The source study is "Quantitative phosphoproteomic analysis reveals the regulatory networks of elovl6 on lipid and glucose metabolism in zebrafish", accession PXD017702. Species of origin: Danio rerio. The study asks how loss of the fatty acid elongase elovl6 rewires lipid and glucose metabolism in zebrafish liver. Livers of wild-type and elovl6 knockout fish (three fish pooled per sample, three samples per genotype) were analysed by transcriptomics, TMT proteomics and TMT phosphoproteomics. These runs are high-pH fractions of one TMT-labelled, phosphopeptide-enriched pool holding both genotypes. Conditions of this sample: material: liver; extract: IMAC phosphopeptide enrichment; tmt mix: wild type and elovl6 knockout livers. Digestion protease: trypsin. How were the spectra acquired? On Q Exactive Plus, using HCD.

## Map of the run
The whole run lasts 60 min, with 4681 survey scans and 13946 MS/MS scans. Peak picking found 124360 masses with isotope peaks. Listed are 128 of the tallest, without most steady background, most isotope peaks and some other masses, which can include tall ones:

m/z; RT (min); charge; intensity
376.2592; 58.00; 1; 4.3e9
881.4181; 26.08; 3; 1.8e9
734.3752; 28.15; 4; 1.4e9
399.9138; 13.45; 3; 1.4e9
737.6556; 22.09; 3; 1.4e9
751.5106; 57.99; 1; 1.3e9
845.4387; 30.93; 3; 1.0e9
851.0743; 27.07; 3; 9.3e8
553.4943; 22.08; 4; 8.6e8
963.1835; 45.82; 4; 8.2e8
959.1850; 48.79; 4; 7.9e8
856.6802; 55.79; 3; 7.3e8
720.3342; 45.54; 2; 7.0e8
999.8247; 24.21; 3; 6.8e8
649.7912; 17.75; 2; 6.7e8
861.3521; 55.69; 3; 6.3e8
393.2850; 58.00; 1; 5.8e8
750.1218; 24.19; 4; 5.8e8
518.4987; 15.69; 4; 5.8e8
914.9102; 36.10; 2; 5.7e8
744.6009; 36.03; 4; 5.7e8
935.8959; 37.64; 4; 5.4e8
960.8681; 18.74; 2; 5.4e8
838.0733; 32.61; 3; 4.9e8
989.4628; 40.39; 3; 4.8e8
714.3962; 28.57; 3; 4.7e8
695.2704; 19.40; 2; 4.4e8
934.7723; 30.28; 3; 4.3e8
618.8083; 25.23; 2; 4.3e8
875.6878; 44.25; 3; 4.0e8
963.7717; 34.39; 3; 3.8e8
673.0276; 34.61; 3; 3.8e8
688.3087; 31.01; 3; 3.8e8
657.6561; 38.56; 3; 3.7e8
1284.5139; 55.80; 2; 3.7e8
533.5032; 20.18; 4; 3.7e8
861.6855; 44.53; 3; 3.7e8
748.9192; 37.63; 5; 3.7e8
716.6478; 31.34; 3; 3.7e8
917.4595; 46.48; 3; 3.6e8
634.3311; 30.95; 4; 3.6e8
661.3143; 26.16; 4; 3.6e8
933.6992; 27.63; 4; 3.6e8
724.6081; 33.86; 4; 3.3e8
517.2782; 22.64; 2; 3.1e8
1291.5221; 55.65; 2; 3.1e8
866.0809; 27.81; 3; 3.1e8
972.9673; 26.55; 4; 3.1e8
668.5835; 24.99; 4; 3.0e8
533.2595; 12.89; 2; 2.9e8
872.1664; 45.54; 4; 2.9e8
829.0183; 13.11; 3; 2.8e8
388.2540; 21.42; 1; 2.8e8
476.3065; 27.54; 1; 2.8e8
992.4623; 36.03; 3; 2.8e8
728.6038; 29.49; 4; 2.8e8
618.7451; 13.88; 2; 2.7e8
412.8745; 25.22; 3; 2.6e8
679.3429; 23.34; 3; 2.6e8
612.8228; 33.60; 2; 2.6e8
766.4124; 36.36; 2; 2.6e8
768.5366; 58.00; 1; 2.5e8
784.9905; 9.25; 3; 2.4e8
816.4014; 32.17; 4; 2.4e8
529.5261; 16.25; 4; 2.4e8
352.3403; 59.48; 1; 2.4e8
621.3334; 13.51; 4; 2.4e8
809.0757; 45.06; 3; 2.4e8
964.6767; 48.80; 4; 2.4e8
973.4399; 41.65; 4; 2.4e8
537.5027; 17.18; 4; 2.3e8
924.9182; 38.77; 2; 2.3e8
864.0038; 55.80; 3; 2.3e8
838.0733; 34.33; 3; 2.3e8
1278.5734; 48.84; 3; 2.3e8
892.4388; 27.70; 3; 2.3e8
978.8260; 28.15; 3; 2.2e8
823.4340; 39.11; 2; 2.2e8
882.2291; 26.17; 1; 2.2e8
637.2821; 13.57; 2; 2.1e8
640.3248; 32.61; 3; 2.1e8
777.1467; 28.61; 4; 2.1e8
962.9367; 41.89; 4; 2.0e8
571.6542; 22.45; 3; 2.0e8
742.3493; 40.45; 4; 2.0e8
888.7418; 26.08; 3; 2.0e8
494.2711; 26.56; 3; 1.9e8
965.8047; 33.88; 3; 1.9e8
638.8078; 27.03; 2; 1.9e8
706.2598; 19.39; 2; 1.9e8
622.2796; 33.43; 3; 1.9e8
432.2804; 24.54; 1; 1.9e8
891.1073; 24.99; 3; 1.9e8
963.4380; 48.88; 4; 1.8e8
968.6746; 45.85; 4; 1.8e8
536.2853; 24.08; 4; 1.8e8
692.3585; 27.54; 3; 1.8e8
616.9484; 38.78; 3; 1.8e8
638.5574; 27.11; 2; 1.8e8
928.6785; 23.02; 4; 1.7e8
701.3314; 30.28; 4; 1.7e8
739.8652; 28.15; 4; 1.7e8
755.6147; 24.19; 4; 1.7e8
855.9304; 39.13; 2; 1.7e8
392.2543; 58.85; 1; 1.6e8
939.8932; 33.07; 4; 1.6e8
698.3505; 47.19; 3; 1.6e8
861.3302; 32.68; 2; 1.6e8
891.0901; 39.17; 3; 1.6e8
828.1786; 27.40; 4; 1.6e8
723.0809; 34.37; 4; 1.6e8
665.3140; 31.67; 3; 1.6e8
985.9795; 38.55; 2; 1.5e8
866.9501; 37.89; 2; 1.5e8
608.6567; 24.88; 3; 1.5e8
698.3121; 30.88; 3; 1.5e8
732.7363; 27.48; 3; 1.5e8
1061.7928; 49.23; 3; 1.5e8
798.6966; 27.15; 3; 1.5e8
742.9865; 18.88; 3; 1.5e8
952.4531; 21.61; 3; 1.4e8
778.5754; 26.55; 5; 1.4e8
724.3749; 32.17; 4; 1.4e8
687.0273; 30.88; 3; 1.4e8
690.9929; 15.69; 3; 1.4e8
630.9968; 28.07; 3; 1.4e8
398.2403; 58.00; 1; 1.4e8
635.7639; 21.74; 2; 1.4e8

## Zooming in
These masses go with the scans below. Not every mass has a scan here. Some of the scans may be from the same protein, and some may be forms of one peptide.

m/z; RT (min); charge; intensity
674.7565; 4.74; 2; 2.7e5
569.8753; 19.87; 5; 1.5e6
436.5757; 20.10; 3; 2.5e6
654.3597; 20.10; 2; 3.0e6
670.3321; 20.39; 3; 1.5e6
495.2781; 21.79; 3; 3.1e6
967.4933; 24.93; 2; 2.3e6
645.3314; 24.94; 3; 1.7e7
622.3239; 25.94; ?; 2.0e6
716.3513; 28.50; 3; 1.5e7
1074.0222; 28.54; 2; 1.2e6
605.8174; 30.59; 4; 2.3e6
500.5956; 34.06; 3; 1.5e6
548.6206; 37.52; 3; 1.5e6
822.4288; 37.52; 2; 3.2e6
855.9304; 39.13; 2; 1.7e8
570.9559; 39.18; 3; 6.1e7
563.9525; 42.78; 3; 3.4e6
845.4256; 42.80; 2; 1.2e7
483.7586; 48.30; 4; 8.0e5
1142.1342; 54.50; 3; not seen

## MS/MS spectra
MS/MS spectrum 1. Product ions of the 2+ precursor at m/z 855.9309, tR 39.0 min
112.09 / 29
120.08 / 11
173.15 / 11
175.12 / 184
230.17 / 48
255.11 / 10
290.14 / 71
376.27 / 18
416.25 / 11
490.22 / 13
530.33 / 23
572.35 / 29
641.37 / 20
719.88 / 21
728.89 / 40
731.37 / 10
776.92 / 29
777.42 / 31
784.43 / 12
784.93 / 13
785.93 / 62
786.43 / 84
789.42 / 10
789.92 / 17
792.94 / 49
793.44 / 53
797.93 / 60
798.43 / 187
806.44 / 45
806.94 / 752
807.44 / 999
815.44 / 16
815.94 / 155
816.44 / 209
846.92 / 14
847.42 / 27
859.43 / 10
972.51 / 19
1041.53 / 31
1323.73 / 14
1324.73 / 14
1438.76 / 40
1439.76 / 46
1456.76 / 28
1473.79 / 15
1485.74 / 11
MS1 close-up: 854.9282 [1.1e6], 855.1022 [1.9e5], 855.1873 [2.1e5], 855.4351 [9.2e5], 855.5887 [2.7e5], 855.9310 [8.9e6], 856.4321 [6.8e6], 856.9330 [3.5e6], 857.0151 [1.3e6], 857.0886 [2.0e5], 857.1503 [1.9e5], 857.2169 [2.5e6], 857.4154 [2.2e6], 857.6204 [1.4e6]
Peptide: [TMT6plex]-WRS[Phospho]LQQLAEDR
Confidence: confident, 99%
From: Spectrin alpha chain, non-erythrocytic 1 (sptan1, A0A8M9PQF2)
Fragment annotation: {"imm(R-NH3)": 112.09, "y1": 175.12, "whole tag": 230.17, "y2": 290.14, "b1": 416.25, "y4": 490.22, "b2": 572.35, "b3-H3PO4": 641.37, "b10-H3PO4++": 719.88, "y6": 731.37, "prec-H3PO4++": 806.94, "prec-H3PO4++ M+1": 807.44, "prec-H2O++": 846.92, "prec-NH3++": 847.42, "y7": 859.43, "y8": 972.51, "y9-H3PO4": 1041.53, "b9-H3PO4": 1323.73, "b9-H3PO4 M+1": 1324.73, "b10-H3PO4": 1438.76, "b10-H3PO4 M+1": 1439.76}

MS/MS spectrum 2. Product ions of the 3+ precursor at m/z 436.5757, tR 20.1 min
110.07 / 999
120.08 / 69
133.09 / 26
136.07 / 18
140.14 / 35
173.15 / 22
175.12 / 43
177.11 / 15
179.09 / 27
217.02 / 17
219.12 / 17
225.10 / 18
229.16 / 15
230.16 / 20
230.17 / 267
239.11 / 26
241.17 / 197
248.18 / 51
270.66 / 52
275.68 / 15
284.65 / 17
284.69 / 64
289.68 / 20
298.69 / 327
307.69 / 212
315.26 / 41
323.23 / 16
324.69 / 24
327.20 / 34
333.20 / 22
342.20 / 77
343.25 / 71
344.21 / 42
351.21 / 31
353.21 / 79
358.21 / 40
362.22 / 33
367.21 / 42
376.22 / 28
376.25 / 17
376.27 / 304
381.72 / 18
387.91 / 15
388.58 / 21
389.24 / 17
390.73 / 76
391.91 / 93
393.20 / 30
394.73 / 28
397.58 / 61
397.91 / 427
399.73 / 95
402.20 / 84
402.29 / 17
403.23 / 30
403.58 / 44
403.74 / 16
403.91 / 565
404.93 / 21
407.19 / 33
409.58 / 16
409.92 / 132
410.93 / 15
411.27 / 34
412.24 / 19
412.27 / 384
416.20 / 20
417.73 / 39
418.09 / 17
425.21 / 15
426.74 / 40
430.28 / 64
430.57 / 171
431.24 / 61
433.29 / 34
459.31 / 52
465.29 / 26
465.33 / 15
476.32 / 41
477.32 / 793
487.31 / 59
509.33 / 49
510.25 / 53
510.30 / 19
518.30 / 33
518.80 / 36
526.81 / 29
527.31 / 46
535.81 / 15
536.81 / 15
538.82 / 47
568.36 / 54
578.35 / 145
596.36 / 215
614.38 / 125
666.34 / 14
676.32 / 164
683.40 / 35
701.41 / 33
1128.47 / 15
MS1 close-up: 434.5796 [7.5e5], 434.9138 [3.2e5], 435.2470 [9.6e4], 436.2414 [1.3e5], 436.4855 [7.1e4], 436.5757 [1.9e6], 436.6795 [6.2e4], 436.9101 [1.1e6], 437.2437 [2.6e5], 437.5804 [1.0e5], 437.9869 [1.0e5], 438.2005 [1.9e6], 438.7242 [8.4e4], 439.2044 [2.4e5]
Peptide: [TMT6plex]-LS[Phospho]PSHTK[TMT6plex]
Confidence: confident, 99%
From: Uncharacterized protein si:ch211-195b21.5 (si:ch211-195b21.5, A0A8M1QKS5)
Fragment annotation: {"imm(H)": 110.07, "SH internal": 225.10, "y2-H2O++": 230.16, "whole tag": 230.17, "HT internal": 239.11, "y3-H2O++": 298.69, "y3++": 307.69, "a1": 315.26, "y4-H2O++": 342.20, "b1": 343.25, "y4++": 351.21, "b5-H3PO4++": 367.21, "y1": 376.27, "y5-H2O++": 390.73, "y5++": 399.73, "prec-H3PO4+++": 403.91, "b5-H2O++": 407.19, "b2-H3PO4": 412.27, "b5++": 416.20, "b6-H3PO4++": 417.73, "prec-H2O+++": 430.57, "y2-H2O": 459.31, "y2": 477.32, "b3-H3PO4": 509.33, "b2": 510.25, "b4-H3PO4": 596.36, "y3": 614.38, "b4-H2O": 676.32, "y4-H2O": 683.40, "y4": 701.41}

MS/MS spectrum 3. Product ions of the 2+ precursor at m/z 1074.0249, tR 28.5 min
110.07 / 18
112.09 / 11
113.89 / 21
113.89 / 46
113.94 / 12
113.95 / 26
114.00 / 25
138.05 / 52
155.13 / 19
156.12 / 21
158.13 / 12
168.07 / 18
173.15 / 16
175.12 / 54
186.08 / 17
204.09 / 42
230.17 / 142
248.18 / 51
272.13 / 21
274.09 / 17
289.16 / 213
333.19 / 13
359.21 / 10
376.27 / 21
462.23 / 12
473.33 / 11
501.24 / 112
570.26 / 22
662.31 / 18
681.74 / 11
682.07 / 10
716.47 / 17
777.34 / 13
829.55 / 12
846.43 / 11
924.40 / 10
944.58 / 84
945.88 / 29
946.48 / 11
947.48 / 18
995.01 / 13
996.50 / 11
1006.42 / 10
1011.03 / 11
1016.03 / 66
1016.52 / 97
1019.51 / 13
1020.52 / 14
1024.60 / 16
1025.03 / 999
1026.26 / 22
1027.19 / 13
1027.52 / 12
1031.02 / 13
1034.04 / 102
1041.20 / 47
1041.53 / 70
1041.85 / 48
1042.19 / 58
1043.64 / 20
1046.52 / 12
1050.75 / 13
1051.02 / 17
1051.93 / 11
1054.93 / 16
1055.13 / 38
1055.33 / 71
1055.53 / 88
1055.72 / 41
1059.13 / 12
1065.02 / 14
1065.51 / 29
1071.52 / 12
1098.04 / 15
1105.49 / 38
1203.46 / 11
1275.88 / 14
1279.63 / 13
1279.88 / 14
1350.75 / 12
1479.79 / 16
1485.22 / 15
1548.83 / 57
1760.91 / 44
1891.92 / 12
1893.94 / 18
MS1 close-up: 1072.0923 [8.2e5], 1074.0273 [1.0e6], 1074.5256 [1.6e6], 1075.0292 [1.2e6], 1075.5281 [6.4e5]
Peptide: [TMT6plex]-EK[TMT6plex]LDVSGYES[Phospho]PDNR
Confidence: confident, 99%
From: Inhibitor of growth protein (ing5a, A5WVS7)
Fragment annotation: {"imm(R-NH3)": 112.09, "y1": 175.12, "whole tag": 230.17, "y2-NH3": 272.13, "y2": 289.16, "b1": 359.21, "y4": 501.24, "y5-H3PO4": 570.26, "b2": 716.47, "b3": 829.55, "b4": 944.58, "y9-H3PO4": 1006.42, "prec-H3PO4++": 1025.03, "b5": 1043.64, "prec-H2O++": 1065.02, "prec-NH3++": 1065.51, "y10-H3PO4": 1105.49, "y10": 1203.46, "b8": 1350.75, "b10-H3PO4": 1548.83, "b12-H3PO4": 1760.91}

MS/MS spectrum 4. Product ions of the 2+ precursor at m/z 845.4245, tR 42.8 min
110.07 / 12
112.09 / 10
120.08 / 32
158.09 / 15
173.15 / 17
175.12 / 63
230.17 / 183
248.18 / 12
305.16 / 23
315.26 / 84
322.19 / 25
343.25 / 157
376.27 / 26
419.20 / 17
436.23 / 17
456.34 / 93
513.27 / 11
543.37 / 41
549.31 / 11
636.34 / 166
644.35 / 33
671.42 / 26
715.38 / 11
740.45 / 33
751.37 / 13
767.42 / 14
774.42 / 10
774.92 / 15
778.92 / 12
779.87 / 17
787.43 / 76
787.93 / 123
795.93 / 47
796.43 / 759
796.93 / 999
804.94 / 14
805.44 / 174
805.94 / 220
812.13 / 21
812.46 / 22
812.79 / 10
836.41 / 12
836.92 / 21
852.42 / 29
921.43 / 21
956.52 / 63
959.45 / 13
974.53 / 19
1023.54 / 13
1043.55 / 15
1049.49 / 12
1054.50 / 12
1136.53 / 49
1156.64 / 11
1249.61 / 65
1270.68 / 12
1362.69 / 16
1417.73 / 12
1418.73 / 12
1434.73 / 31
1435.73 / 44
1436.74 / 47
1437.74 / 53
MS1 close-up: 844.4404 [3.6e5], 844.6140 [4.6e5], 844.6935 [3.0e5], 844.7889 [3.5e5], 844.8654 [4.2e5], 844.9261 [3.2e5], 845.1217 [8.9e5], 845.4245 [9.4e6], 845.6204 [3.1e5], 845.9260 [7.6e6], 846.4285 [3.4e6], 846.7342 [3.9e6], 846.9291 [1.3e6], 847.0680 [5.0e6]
Peptide: [TMT6plex]-ILSQS[Phospho]TDSLNFR
Confidence: confident, 98%
From: Rho guanine nucleotide exchange factor 2 (arhgef2a, A0AB13A992)
Fragment annotation: {"imm(R-NH3)": 112.09, "imm(F)": 120.08, "y1-NH3": 158.09, "y1": 175.12, "whole tag": 230.17, "y2-NH3": 305.16, "a1": 315.26, "y2": 322.19, "b1": 343.25, "y3-NH3": 419.20, "y3": 436.23, "b2": 456.34, "b3": 543.37, "y4": 549.31, "y5": 636.34, "b4": 671.42, "b5-H3PO4": 740.45, "y6": 751.37, "prec-H3PO4++": 796.43, "prec-H3PO4++ M+1": 796.93, "prec-H2O++": 836.41, "prec-H2O++ M+1": 836.92, "y7": 852.42, "y8-H3PO4": 921.43, "b7-H3PO4": 956.52, "b8-H3PO4": 1043.55, "y9-H3PO4": 1049.49, "b7": 1054.50, "y10-H3PO4": 1136.53, "b9-H3PO4": 1156.64, "y11-H3PO4": 1249.61, "b10-H3PO4": 1270.68}

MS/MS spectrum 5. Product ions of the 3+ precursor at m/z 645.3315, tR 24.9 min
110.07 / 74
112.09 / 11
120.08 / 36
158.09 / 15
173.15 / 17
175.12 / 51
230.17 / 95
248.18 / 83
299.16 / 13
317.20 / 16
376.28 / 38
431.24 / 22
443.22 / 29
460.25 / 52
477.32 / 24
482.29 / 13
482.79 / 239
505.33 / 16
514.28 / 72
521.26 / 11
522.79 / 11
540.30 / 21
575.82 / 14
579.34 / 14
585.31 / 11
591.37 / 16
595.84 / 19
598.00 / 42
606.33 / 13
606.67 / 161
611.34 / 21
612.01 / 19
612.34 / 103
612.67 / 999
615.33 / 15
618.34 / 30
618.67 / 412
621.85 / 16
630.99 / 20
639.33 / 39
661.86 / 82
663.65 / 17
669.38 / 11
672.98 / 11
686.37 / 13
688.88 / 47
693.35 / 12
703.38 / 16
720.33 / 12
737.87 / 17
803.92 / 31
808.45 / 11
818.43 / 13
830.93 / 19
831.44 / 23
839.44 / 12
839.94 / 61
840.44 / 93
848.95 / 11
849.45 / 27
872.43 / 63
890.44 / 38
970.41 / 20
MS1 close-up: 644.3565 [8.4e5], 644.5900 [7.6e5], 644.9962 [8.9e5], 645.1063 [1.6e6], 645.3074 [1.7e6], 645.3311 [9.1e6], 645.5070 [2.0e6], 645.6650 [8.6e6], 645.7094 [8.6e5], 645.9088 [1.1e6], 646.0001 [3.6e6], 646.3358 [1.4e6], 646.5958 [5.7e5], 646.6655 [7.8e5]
Peptide: [TMT6plex]-SNT[Phospho]TAADFK[TMT6plex]PTSR
Confidence: probable, 95%
From: Diacylglycerol kinase (dgkza, A0A8M9Q2N7)
Fragment annotation: {"imm(R-NH3)": 112.09, "imm(F)": 120.08, "y1-NH3": 158.09, "y1": 175.12, "whole tag": 230.17, "b1": 317.20, "b2": 431.24, "y4-NH3": 443.22, "y4": 460.25, "y6++": 482.79, "FK[TMT6plex] internal": 505.33, "b3-H3PO4": 514.28, "y7++": 540.30, "y8++": 575.82, "y9++": 611.34, "prec-H3PO4+++": 612.67, "b4-H3PO4": 615.33, "prec-H2O+++": 639.33, "y10++": 661.86, "b5-H3PO4": 686.37, "b9-H3PO4++": 688.88, "y11-H3PO4++": 703.38, "b9++": 737.87, "b7-H3PO4": 872.43, "b7": 970.41}

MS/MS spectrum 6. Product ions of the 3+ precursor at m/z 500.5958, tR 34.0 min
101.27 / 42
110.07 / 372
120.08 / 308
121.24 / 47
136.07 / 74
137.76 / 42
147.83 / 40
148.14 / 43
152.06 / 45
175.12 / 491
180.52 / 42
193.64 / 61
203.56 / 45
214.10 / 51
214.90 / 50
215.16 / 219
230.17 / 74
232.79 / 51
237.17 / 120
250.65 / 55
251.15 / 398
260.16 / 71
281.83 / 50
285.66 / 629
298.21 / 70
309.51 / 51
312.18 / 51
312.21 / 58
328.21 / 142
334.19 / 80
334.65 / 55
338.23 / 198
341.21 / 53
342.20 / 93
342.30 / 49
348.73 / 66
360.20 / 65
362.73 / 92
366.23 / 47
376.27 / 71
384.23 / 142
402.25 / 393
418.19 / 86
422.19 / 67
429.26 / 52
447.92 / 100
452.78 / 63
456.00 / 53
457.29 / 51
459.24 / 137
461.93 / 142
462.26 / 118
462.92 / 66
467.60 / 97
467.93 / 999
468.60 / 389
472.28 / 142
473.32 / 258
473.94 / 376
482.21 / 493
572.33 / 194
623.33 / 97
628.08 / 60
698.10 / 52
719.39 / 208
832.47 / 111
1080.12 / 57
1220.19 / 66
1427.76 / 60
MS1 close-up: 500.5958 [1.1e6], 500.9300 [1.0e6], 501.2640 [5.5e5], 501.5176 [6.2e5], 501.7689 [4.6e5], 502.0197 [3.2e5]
Peptide: [TMT6plex]-RDS[Phospho]IFLFHR
Confidence: confident, 99%
From: RIPOR family member 3 (ripor3, Q5EB20)
Fragment annotation: {"imm(H)": 110.07, "imm(F)": 120.08, "y1": 175.12, "b1++": 193.64, "whole tag": 230.17, "b2++": 251.15, "b3-H3PO4++": 285.66, "y2": 312.18, "b3++": 334.65, "b4-H3PO4++": 342.20, "y5++": 360.20, "y3": 459.24, "prec-H3PO4+++": 467.93, "b6-H3PO4++": 472.28, "y4": 572.33, "y5": 719.39, "y6": 832.47}

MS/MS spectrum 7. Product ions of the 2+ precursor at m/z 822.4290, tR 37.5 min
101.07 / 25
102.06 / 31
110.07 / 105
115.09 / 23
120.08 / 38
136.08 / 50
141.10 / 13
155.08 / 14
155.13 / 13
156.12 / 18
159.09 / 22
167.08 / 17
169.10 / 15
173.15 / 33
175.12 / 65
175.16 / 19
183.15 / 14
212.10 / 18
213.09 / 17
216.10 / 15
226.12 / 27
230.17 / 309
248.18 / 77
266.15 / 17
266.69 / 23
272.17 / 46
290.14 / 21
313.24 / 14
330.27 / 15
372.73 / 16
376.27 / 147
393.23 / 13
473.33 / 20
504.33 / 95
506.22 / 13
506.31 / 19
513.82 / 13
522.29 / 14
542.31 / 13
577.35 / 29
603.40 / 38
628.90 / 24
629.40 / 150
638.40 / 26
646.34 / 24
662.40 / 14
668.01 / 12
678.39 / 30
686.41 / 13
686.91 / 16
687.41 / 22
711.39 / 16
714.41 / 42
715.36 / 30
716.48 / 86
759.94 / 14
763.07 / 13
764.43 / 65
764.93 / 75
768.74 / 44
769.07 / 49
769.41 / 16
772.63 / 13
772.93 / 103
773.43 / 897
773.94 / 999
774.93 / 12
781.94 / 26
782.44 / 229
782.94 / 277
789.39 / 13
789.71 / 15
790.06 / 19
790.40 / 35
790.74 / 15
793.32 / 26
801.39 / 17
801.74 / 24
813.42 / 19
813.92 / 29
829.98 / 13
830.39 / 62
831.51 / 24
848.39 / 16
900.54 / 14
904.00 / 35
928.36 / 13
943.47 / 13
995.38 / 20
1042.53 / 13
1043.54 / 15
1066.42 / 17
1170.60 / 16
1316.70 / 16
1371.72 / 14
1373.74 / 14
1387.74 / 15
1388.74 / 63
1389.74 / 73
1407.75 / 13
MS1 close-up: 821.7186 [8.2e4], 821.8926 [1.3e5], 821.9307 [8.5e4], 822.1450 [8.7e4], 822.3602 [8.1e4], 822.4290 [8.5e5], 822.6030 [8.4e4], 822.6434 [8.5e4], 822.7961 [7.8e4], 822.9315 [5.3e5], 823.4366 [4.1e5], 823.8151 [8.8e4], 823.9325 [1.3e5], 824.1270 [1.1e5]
Peptide: [Acetyl]-MDK[TMT6plex]S[Phospho]DLVQK[TMT6plex]
Confidence: confident, 99%
From: 14-3-3 protein beta/alpha-A (ywhaba, Q5PRD0) (or a close relative)
Fragment annotation: {"imm(Q)": 101.07, "whole tag": 230.17, "y1": 376.27, "y2": 504.33, "y3": 603.40, "y7-H3PO4++": 629.40, "b3": 646.34, "y7++": 678.39, "y8-H3PO4++": 686.91, "y8-H3PO4++ M+1": 687.41, "b4-H3PO4": 715.36, "y4": 716.48, "prec-H3PO4++": 773.43, "prec-H3PO4++ M+1": 773.94, "prec-H2O++": 813.42, "prec-H2O++ M+1": 813.92, "b5-H3PO4": 830.39, "y5": 831.51, "b5": 928.36, "b6-H3PO4": 943.47, "b7-H3PO4": 1042.53, "b8-H3PO4": 1170.60}

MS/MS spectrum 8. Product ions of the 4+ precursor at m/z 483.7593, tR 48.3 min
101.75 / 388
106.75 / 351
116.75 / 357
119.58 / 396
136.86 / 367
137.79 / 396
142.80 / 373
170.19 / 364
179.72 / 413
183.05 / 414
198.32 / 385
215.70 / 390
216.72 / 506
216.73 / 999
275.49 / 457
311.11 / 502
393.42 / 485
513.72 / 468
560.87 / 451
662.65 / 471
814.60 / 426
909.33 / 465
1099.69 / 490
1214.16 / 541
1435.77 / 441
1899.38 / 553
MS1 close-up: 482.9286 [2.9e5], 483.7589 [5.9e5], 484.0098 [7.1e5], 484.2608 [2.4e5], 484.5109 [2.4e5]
Peptide: none found

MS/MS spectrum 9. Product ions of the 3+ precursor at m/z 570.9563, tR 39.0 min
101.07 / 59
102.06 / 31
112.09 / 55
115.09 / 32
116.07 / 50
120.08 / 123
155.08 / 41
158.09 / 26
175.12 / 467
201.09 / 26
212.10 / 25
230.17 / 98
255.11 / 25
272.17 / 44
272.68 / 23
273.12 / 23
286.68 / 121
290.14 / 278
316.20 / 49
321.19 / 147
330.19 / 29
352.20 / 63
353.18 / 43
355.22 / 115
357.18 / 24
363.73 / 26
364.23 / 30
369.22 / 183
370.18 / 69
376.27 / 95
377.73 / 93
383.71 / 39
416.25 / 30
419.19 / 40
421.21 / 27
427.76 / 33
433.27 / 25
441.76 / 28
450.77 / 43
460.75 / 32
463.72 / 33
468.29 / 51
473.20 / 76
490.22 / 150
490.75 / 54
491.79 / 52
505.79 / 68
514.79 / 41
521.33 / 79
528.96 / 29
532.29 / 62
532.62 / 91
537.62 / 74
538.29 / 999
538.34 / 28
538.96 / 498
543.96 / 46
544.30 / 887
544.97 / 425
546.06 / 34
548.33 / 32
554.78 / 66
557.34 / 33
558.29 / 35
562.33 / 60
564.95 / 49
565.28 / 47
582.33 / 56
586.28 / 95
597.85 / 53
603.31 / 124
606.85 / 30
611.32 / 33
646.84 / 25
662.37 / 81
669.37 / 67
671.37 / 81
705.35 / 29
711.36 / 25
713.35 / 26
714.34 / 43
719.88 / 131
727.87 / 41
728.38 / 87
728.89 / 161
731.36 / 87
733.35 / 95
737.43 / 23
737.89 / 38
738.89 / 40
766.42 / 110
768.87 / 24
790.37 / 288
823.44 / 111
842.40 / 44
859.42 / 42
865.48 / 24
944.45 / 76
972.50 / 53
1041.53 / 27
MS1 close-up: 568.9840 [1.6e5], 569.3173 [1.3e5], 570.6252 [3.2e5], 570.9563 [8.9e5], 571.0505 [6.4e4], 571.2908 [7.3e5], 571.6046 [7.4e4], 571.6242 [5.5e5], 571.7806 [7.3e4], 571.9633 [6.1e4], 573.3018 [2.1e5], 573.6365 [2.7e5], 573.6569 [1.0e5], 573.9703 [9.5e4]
Same neutral mass as scan 1, in a different charge state and at about the same time. The peaks in common include scan 1's b1, y1, y2, y4, y6, y7 and y8.
Peptide: [TMT6plex]-WRS[Phospho]LQQLAEDR
Confidence: confident, 99%
From: Spectrin alpha chain, non-erythrocytic 1 (sptan1, A0A8M9PQF2)
Fragment annotation: {"imm(Q)": 101.07, "imm(E)": 102.06, "imm(R-NH3)": 112.09, "y1-NH3": 158.09, "y1": 175.12, "AE internal": 201.09, "whole tag": 230.17, "y2-NH3": 273.12, "b2++": 286.68, "y2": 290.14, "b3-H3PO4++": 321.19, "y6-H2O++": 357.18, "b3++": 370.18, "b4-H3PO4++": 377.73, "b1": 416.25, "y3": 419.19, "y7-H2O++": 421.21, "b5-H3PO4++": 441.76, "y4-NH3": 473.20, "y4": 490.22, "b5++": 490.75, "b6-H3PO4++": 505.79, "prec-H3PO4+++": 538.29, "b6++": 554.78, "b7-H3PO4++": 562.33, "prec-H2O+++": 564.95, "prec-NH3+++": 565.28, "y5-NH3": 586.28, "b8-H3PO4++": 597.85, "y5": 603.31, "b7++": 611.32, "b8++": 646.84, "b9-H3PO4++": 662.37, "b9++": 711.36, "y6-H2O": 713.35, "y6-NH3": 714.34, "b10-H3PO4++": 719.88, "y6": 731.36, "b10++": 768.87, "y7-NH3": 842.40, "y7": 859.42, "y8": 972.50, "y9-H3PO4": 1041.53}

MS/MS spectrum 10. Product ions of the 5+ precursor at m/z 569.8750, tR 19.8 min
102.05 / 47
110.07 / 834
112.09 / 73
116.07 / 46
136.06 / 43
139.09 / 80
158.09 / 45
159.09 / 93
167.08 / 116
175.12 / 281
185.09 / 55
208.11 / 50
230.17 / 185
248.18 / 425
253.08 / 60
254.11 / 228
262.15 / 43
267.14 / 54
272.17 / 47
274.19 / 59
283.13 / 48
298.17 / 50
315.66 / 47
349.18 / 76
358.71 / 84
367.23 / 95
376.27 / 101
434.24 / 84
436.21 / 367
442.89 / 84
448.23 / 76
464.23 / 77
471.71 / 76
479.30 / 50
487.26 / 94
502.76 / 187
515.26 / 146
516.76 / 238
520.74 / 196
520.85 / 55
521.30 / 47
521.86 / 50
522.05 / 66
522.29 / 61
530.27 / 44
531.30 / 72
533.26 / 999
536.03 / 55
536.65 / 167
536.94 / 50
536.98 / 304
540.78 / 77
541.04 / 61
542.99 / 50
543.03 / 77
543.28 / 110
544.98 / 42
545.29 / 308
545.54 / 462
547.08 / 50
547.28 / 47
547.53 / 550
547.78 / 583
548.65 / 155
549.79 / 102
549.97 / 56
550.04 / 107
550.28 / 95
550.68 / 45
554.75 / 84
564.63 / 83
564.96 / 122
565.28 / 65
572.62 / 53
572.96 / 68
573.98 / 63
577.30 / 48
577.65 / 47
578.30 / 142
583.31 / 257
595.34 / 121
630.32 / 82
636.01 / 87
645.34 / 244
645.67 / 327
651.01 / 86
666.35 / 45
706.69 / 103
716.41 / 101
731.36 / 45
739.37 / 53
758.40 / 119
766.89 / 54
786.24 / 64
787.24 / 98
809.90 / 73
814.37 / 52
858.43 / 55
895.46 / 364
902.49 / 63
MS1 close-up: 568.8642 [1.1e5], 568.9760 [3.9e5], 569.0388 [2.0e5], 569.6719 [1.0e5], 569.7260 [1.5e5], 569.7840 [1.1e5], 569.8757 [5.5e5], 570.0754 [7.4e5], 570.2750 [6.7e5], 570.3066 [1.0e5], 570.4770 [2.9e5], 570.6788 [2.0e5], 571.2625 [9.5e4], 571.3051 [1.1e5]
Peptide: [TMT6plex]-HVEYHHPSSSK[TMT6plex]WDS[Phospho]PPSSSR
Confidence: probable, 90%
From: Uncharacterized protein si:ch211-195b21.5 (si:ch211-195b21.5, A0A8M1QKS5)
Fragment annotation: {"imm(E)": 102.05, "imm(H)": 110.07, "imm(R-NH3)": 112.09, "y1-NH3": 158.09, "imm(W)": 159.09, "y1": 175.12, "whole tag": 230.17, "y2": 262.15, "y5++": 267.14, "b3++": 298.17, "y6++": 315.66, "y3": 349.18, "b1": 367.23, "y4": 436.21, "b5++": 448.23, "b10+++": 464.23, "y5-H2O": 515.26, "b6++": 516.76, "y5": 533.26, "b11+++": 583.31, "b3": 595.34, "y6": 630.32, "b12+++": 645.34, "b12+++ M+1": 645.67, "PSSSK[TMT6plex] internal": 716.41, "b4": 758.40, "y13-H3PO4++": 809.90, "y8-H3PO4": 814.37, "y14-H3PO4++": 858.43, "b5": 895.46, "PSSSK[TMT6plex]W internal": 902.49}

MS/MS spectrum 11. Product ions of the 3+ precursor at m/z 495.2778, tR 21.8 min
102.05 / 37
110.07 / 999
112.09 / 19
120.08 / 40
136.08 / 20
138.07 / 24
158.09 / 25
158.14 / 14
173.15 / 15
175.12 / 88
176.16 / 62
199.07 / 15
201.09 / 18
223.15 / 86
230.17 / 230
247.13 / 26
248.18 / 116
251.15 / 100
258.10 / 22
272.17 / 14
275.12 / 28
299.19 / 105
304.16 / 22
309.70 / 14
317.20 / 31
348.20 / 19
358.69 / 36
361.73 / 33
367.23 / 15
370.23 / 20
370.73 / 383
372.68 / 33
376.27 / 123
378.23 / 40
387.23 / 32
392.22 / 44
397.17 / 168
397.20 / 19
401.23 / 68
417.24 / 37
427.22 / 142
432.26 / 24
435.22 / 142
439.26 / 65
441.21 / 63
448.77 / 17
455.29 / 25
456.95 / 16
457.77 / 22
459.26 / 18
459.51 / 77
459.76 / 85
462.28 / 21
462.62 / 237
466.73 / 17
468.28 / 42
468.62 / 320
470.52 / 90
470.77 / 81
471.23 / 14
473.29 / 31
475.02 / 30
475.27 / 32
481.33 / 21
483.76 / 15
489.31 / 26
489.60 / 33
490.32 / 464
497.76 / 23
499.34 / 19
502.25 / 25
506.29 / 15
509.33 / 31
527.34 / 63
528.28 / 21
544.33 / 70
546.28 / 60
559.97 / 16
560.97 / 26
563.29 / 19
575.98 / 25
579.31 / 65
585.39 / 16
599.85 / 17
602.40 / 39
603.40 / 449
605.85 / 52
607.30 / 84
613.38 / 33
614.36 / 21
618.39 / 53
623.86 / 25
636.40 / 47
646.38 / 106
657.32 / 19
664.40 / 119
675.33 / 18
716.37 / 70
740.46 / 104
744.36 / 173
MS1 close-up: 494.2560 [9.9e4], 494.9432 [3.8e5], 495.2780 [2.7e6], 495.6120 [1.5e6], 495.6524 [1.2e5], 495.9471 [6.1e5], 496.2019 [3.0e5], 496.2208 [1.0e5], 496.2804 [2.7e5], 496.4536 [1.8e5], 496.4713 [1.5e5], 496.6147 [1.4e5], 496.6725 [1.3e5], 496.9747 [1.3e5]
Peptide: [TMT6plex]-S[Phospho]PLHHLNK[TMT6plex]
Confidence: confident, 99%
From: Uncharacterized protein si:ch211-195b21.5 (si:ch211-195b21.5, A0A8M1QKS5)
Fragment annotation: {"imm(H)": 110.07, "LH-CO internal": 223.15, "whole tag": 230.17, "HH-CO internal": 247.13, "LH internal": 251.15, "HH internal": 275.12, "PLH internal": 348.20, "y4++": 370.73, "b4++": 372.68, "y1": 376.27, "b5-H3PO4++": 392.22, "b1": 397.17, "y5++": 439.26, "b5++": 441.21, "b6-H3PO4++": 448.77, "prec-H3PO4+++": 462.62, "y2-NH3": 473.29, "prec-NH3+++": 489.60, "y2": 490.32, "b6++": 497.76, "HHLN internal": 502.25, "b3-H3PO4": 509.33, "y7++": 544.33, "a3": 579.31, "y3-H2O": 585.39, "y3": 603.40, "b3": 607.30, "b4-H3PO4": 646.38, "a4": 716.37, "y4": 740.46, "b4": 744.36}

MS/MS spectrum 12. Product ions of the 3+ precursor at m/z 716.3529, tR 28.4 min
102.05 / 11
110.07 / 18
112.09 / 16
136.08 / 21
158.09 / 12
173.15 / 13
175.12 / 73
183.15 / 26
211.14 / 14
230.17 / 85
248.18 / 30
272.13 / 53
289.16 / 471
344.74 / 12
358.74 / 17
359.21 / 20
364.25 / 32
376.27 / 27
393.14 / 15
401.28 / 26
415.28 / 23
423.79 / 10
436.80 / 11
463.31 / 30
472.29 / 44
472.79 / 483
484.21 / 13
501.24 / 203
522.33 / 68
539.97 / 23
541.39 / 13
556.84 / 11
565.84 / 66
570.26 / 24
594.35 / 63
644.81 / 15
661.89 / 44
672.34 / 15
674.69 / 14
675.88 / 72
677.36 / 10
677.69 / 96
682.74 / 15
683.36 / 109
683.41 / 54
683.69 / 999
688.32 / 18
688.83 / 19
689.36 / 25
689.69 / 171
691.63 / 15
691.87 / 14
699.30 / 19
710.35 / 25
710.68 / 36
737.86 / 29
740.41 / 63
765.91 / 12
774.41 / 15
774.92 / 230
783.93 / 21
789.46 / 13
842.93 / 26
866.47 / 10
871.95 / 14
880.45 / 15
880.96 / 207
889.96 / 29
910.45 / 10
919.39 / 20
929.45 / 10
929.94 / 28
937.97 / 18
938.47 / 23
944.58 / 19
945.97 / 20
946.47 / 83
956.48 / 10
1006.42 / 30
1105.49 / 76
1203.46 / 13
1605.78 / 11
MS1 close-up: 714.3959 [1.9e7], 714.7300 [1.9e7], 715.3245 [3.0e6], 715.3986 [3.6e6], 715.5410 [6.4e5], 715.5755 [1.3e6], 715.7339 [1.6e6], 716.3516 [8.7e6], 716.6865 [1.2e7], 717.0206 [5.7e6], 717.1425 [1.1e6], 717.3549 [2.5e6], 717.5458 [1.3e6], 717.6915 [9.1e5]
Same neutral mass as scan 3, in a different charge state and at about the same time. Shared peaks include that scan's b1, b4, y1, y2, y4 and y10.
Peptide: [TMT6plex]-EK[TMT6plex]LDVSGYES[Phospho]PDNR
Confidence: confident, 99%
From: Inhibitor of growth protein (ing5a, A5WVS7)
Fragment annotation: {"imm(E)": 102.05, "imm(R-NH3)": 112.09, "imm(Y)": 136.08, "y1-NH3": 158.09, "y1": 175.12, "whole tag": 230.17, "y2-NH3": 272.13, "y2": 289.16, "b2++": 358.74, "b1": 359.21, "b3++": 415.28, "b4++": 472.79, "y4-NH3": 484.21, "y4": 501.24, "b5++": 522.33, "b6-H2O++": 556.84, "b6++": 565.84, "y5-H3PO4": 570.26, "b7++": 594.35, "b8++": 675.88, "prec-H3PO4+++": 683.69, "y6-H3PO4": 699.30, "prec-H2O+++": 710.35, "prec-NH3+++": 710.68, "b9++": 740.41, "b10-H3PO4++": 774.92, "b12-H3PO4++": 880.96, "y8-H3PO4": 919.39, "b12++": 929.94, "b4": 944.58, "y9-H3PO4": 1006.42, "y10-H3PO4": 1105.49, "y10": 1203.46}

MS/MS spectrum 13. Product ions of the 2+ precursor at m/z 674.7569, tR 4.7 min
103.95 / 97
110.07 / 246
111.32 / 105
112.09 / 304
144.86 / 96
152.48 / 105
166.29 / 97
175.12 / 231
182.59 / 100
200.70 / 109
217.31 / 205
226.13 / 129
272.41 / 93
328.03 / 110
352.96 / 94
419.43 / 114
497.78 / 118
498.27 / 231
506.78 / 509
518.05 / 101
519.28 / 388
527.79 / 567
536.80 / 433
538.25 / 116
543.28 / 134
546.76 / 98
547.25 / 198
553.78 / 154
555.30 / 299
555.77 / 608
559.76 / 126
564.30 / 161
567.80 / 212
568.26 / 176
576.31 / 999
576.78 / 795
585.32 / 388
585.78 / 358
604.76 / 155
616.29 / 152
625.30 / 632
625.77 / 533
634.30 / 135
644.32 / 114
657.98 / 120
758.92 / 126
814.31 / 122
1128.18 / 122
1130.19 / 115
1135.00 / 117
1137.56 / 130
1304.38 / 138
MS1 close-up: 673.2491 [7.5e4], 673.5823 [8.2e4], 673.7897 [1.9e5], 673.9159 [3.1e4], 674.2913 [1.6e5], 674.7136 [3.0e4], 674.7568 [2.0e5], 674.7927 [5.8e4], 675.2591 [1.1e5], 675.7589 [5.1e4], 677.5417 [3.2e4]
Peptide: unidentified

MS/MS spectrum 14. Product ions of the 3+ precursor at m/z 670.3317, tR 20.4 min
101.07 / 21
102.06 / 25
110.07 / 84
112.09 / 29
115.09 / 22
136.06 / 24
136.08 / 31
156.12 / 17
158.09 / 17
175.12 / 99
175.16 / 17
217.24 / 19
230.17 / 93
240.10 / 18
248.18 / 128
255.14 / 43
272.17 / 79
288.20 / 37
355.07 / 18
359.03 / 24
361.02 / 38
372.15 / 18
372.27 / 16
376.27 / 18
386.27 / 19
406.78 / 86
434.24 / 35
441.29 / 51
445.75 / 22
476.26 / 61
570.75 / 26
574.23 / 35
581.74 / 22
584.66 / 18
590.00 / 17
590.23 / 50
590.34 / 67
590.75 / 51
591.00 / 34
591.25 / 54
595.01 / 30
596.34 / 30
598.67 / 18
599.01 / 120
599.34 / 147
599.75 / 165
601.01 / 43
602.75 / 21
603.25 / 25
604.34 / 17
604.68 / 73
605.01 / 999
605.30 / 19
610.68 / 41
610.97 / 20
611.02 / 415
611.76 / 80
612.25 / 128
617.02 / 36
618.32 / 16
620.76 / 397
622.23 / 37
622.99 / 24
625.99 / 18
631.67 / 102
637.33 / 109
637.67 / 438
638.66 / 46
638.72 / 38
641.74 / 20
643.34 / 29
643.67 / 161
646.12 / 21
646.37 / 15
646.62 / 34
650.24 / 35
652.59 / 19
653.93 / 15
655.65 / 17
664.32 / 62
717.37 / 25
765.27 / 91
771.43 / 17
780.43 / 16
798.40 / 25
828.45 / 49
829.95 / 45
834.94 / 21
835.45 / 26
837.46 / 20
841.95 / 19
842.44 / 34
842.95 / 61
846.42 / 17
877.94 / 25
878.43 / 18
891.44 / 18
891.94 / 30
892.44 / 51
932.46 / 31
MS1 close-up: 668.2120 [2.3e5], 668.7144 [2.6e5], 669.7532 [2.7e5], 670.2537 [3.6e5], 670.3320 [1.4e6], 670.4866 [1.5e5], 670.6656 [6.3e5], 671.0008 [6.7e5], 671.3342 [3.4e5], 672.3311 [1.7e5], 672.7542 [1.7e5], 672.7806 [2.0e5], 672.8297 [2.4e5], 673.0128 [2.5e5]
Peptide: [TMT6plex]-RK[TMT6plex]S[Phospho]S[Phospho]GGTAC[Carbamidomethyl]LTPR
Confidence: possible, 60%
Could also be: something else - possible, 40%
From: Diacylglycerol kinase (dgkza, A0A8M9Q2N7), if the peptide is right
Fragment annotation: {"imm(R-NH3)": 112.09, "y1-NH3": 158.09, "y1": 175.12, "whole tag": 230.17, "y2-NH3": 255.14, "y2": 272.17, "b2++": 372.27, "b1": 386.27, "b3-H3PO4++": 406.78, "prec-H3PO4+++": 637.67, "prec-H2O+++": 664.32, "y6": 717.37, "y9": 932.46}

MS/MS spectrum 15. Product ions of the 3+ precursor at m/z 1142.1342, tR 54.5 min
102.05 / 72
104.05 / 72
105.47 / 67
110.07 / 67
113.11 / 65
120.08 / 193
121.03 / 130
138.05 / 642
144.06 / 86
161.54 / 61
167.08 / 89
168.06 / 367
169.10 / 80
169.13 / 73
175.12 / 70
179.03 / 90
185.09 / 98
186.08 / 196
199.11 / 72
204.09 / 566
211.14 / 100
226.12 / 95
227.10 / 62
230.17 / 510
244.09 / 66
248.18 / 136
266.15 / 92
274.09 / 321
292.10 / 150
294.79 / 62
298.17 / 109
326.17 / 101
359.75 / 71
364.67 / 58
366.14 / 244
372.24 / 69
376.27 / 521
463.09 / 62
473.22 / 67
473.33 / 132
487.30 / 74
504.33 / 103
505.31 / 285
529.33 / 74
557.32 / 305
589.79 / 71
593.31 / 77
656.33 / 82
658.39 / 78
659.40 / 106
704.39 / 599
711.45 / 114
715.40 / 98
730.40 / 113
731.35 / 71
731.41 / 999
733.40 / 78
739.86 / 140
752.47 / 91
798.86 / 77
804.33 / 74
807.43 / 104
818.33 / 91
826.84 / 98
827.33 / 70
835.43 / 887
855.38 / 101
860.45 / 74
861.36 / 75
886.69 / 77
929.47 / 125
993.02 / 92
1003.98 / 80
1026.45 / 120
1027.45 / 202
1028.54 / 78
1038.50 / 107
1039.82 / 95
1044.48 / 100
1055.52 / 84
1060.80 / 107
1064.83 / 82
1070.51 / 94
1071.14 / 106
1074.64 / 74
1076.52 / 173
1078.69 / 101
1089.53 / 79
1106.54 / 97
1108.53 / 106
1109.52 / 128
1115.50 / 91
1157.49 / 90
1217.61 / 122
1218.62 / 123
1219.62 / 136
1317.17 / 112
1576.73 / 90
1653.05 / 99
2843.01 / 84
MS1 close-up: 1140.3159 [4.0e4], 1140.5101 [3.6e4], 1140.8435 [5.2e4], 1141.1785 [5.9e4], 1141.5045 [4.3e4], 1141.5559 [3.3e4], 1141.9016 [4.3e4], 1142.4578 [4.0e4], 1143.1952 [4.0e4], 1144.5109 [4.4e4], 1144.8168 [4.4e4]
Peptide: [TMT6plex]-NNVFMPSSLC[Carbamidomethyl]QS[Phospho]PTENS[Phospho]DS[Phospho]EPEEK[TMT6plex]
Confidence: possible, 60%
Could also be: [TMT6plex]-NNVFMPSSLC[Carbamidomethyl]QS[Phospho]PT[Phospho]ENSDS[Phospho]EPEEK[TMT6plex] - unlikely, 30%
From: Ran-binding protein 3a isoform X1 (ranbp3a, A0AC58GPP8)
Fragment annotation for the leading candidate: {"imm(E)": 102.05, "imm(M)": 104.05, "imm(F)": 120.08, "whole tag": 230.17, "y1": 376.27, "y2-H2O": 487.30, "y2": 505.31, "a3": 529.33, "b3": 557.32, "b4": 704.39, "y4": 731.41, "a5": 807.43, "y12-H3PO4++": 826.84, "b5": 835.43, "y5": 860.45, "y6-H3PO4": 929.47, "y6": 1027.45, "b8": 1106.54, "b9": 1219.62, "b12-H3PO4": 1576.73}

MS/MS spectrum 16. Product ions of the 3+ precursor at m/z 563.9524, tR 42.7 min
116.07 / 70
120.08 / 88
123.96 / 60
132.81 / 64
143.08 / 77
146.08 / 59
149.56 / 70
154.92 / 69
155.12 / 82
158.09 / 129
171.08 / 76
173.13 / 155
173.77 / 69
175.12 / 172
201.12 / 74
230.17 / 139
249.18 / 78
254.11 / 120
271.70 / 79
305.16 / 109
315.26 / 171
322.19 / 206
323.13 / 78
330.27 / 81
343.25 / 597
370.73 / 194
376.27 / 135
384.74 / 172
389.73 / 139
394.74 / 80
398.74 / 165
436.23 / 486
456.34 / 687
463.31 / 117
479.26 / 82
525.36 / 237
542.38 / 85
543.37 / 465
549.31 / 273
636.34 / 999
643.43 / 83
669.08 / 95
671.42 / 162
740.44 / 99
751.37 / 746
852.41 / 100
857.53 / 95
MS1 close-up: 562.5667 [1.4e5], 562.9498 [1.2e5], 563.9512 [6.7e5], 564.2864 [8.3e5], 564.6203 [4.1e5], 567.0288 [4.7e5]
Same neutral mass as scan 4, at another charge and at about the same time. The peaks in common include that scan's b4, y1, y2, y3, y4, y5, y6 and y7.
Peptide: [TMT6plex]-ILSQS[Phospho]TDSLNFR
Confidence: confident, 98%
From: Rho guanine nucleotide exchange factor 2 (arhgef2a, A0AB13A992)
Fragment annotation: {"imm(F)": 120.08, "y1-NH3": 158.09, "LS-CO internal": 173.13, "y1": 175.12, "LS internal": 201.12, "whole tag": 230.17, "y2-NH3": 305.16, "a1": 315.26, "y2": 322.19, "b1": 343.25, "y3": 436.23, "b2": 456.34, "b3-H2O": 525.36, "b3": 543.37, "y4": 549.31, "y5": 636.34, "a4": 643.43, "b4": 671.42, "b5-H3PO4": 740.44, "y6": 751.37, "y7": 852.41}

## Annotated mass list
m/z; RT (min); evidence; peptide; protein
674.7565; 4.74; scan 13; unknown; -
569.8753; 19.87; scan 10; [TMT6plex]-HVEYHHPSSSK[TMT6plex]WDS[Phospho]PPSSSR; si:ch211-195b21.5
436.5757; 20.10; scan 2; [TMT6plex]-LS[Phospho]PSHTK[TMT6plex]; si:ch211-195b21.5
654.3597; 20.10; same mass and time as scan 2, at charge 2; [TMT6plex]-LS[Phospho]PSHTK[TMT6plex]; si:ch211-195b21.5
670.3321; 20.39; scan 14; [TMT6plex]-RK[TMT6plex]S[Phospho]S[Phospho]GGTAC[Carbamidomethyl]LTPR (uncertain); dgkza, if the peptide is right
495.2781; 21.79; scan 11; [TMT6plex]-S[Phospho]PLHHLNK[TMT6plex]; si:ch211-195b21.5
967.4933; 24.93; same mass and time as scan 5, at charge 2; [TMT6plex]-SNT[Phospho]TAADFK[TMT6plex]PTSR; dgkza
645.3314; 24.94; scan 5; [TMT6plex]-SNT[Phospho]TAADFK[TMT6plex]PTSR; dgkza
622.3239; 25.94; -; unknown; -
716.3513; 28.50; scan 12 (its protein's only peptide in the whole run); [TMT6plex]-EK[TMT6plex]LDVSGYES[Phospho]PDNR; ing5a (rests on one peptide)
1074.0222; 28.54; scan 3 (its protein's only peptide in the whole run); [TMT6plex]-EK[TMT6plex]LDVSGYES[Phospho]PDNR; ing5a (rests on one peptide)
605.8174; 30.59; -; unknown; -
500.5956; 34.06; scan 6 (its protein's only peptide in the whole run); [TMT6plex]-RDS[Phospho]IFLFHR; ripor3 (rests on one peptide)
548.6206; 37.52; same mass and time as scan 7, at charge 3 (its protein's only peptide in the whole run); [Acetyl]-MDK[TMT6plex]S[Phospho]DLVQK[TMT6plex]; ywhaba (or a close relative) (rests on one peptide)
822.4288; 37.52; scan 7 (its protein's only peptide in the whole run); [Acetyl]-MDK[TMT6plex]S[Phospho]DLVQK[TMT6plex]; ywhaba (or a close relative) (rests on one peptide)
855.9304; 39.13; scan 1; [TMT6plex]-WRS[Phospho]LQQLAEDR; sptan1
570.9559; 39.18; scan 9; [TMT6plex]-WRS[Phospho]LQQLAEDR; sptan1
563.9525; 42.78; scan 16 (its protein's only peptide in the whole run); [TMT6plex]-ILSQS[Phospho]TDSLNFR; arhgef2a (rests on one peptide)
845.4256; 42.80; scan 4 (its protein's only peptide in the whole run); [TMT6plex]-ILSQS[Phospho]TDSLNFR; arhgef2a (rests on one peptide)
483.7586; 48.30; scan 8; unknown; -
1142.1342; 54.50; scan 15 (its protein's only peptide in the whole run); [TMT6plex]-NNVFMPSSLC[Carbamidomethyl]QS[Phospho]PTENS[Phospho]DS[Phospho]EPEEK[TMT6plex] (site uncertain); ranbp3a (rests on one peptide)

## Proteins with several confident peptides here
- Scans 2, 10 and 11: 3 peptides of Uncharacterized protein si:ch211-195b21.5 (si:ch211-195b21.5, A0A8M1QKS5). These scans cover residues 232-238, 401-408 and 605-624 of its 729 residues.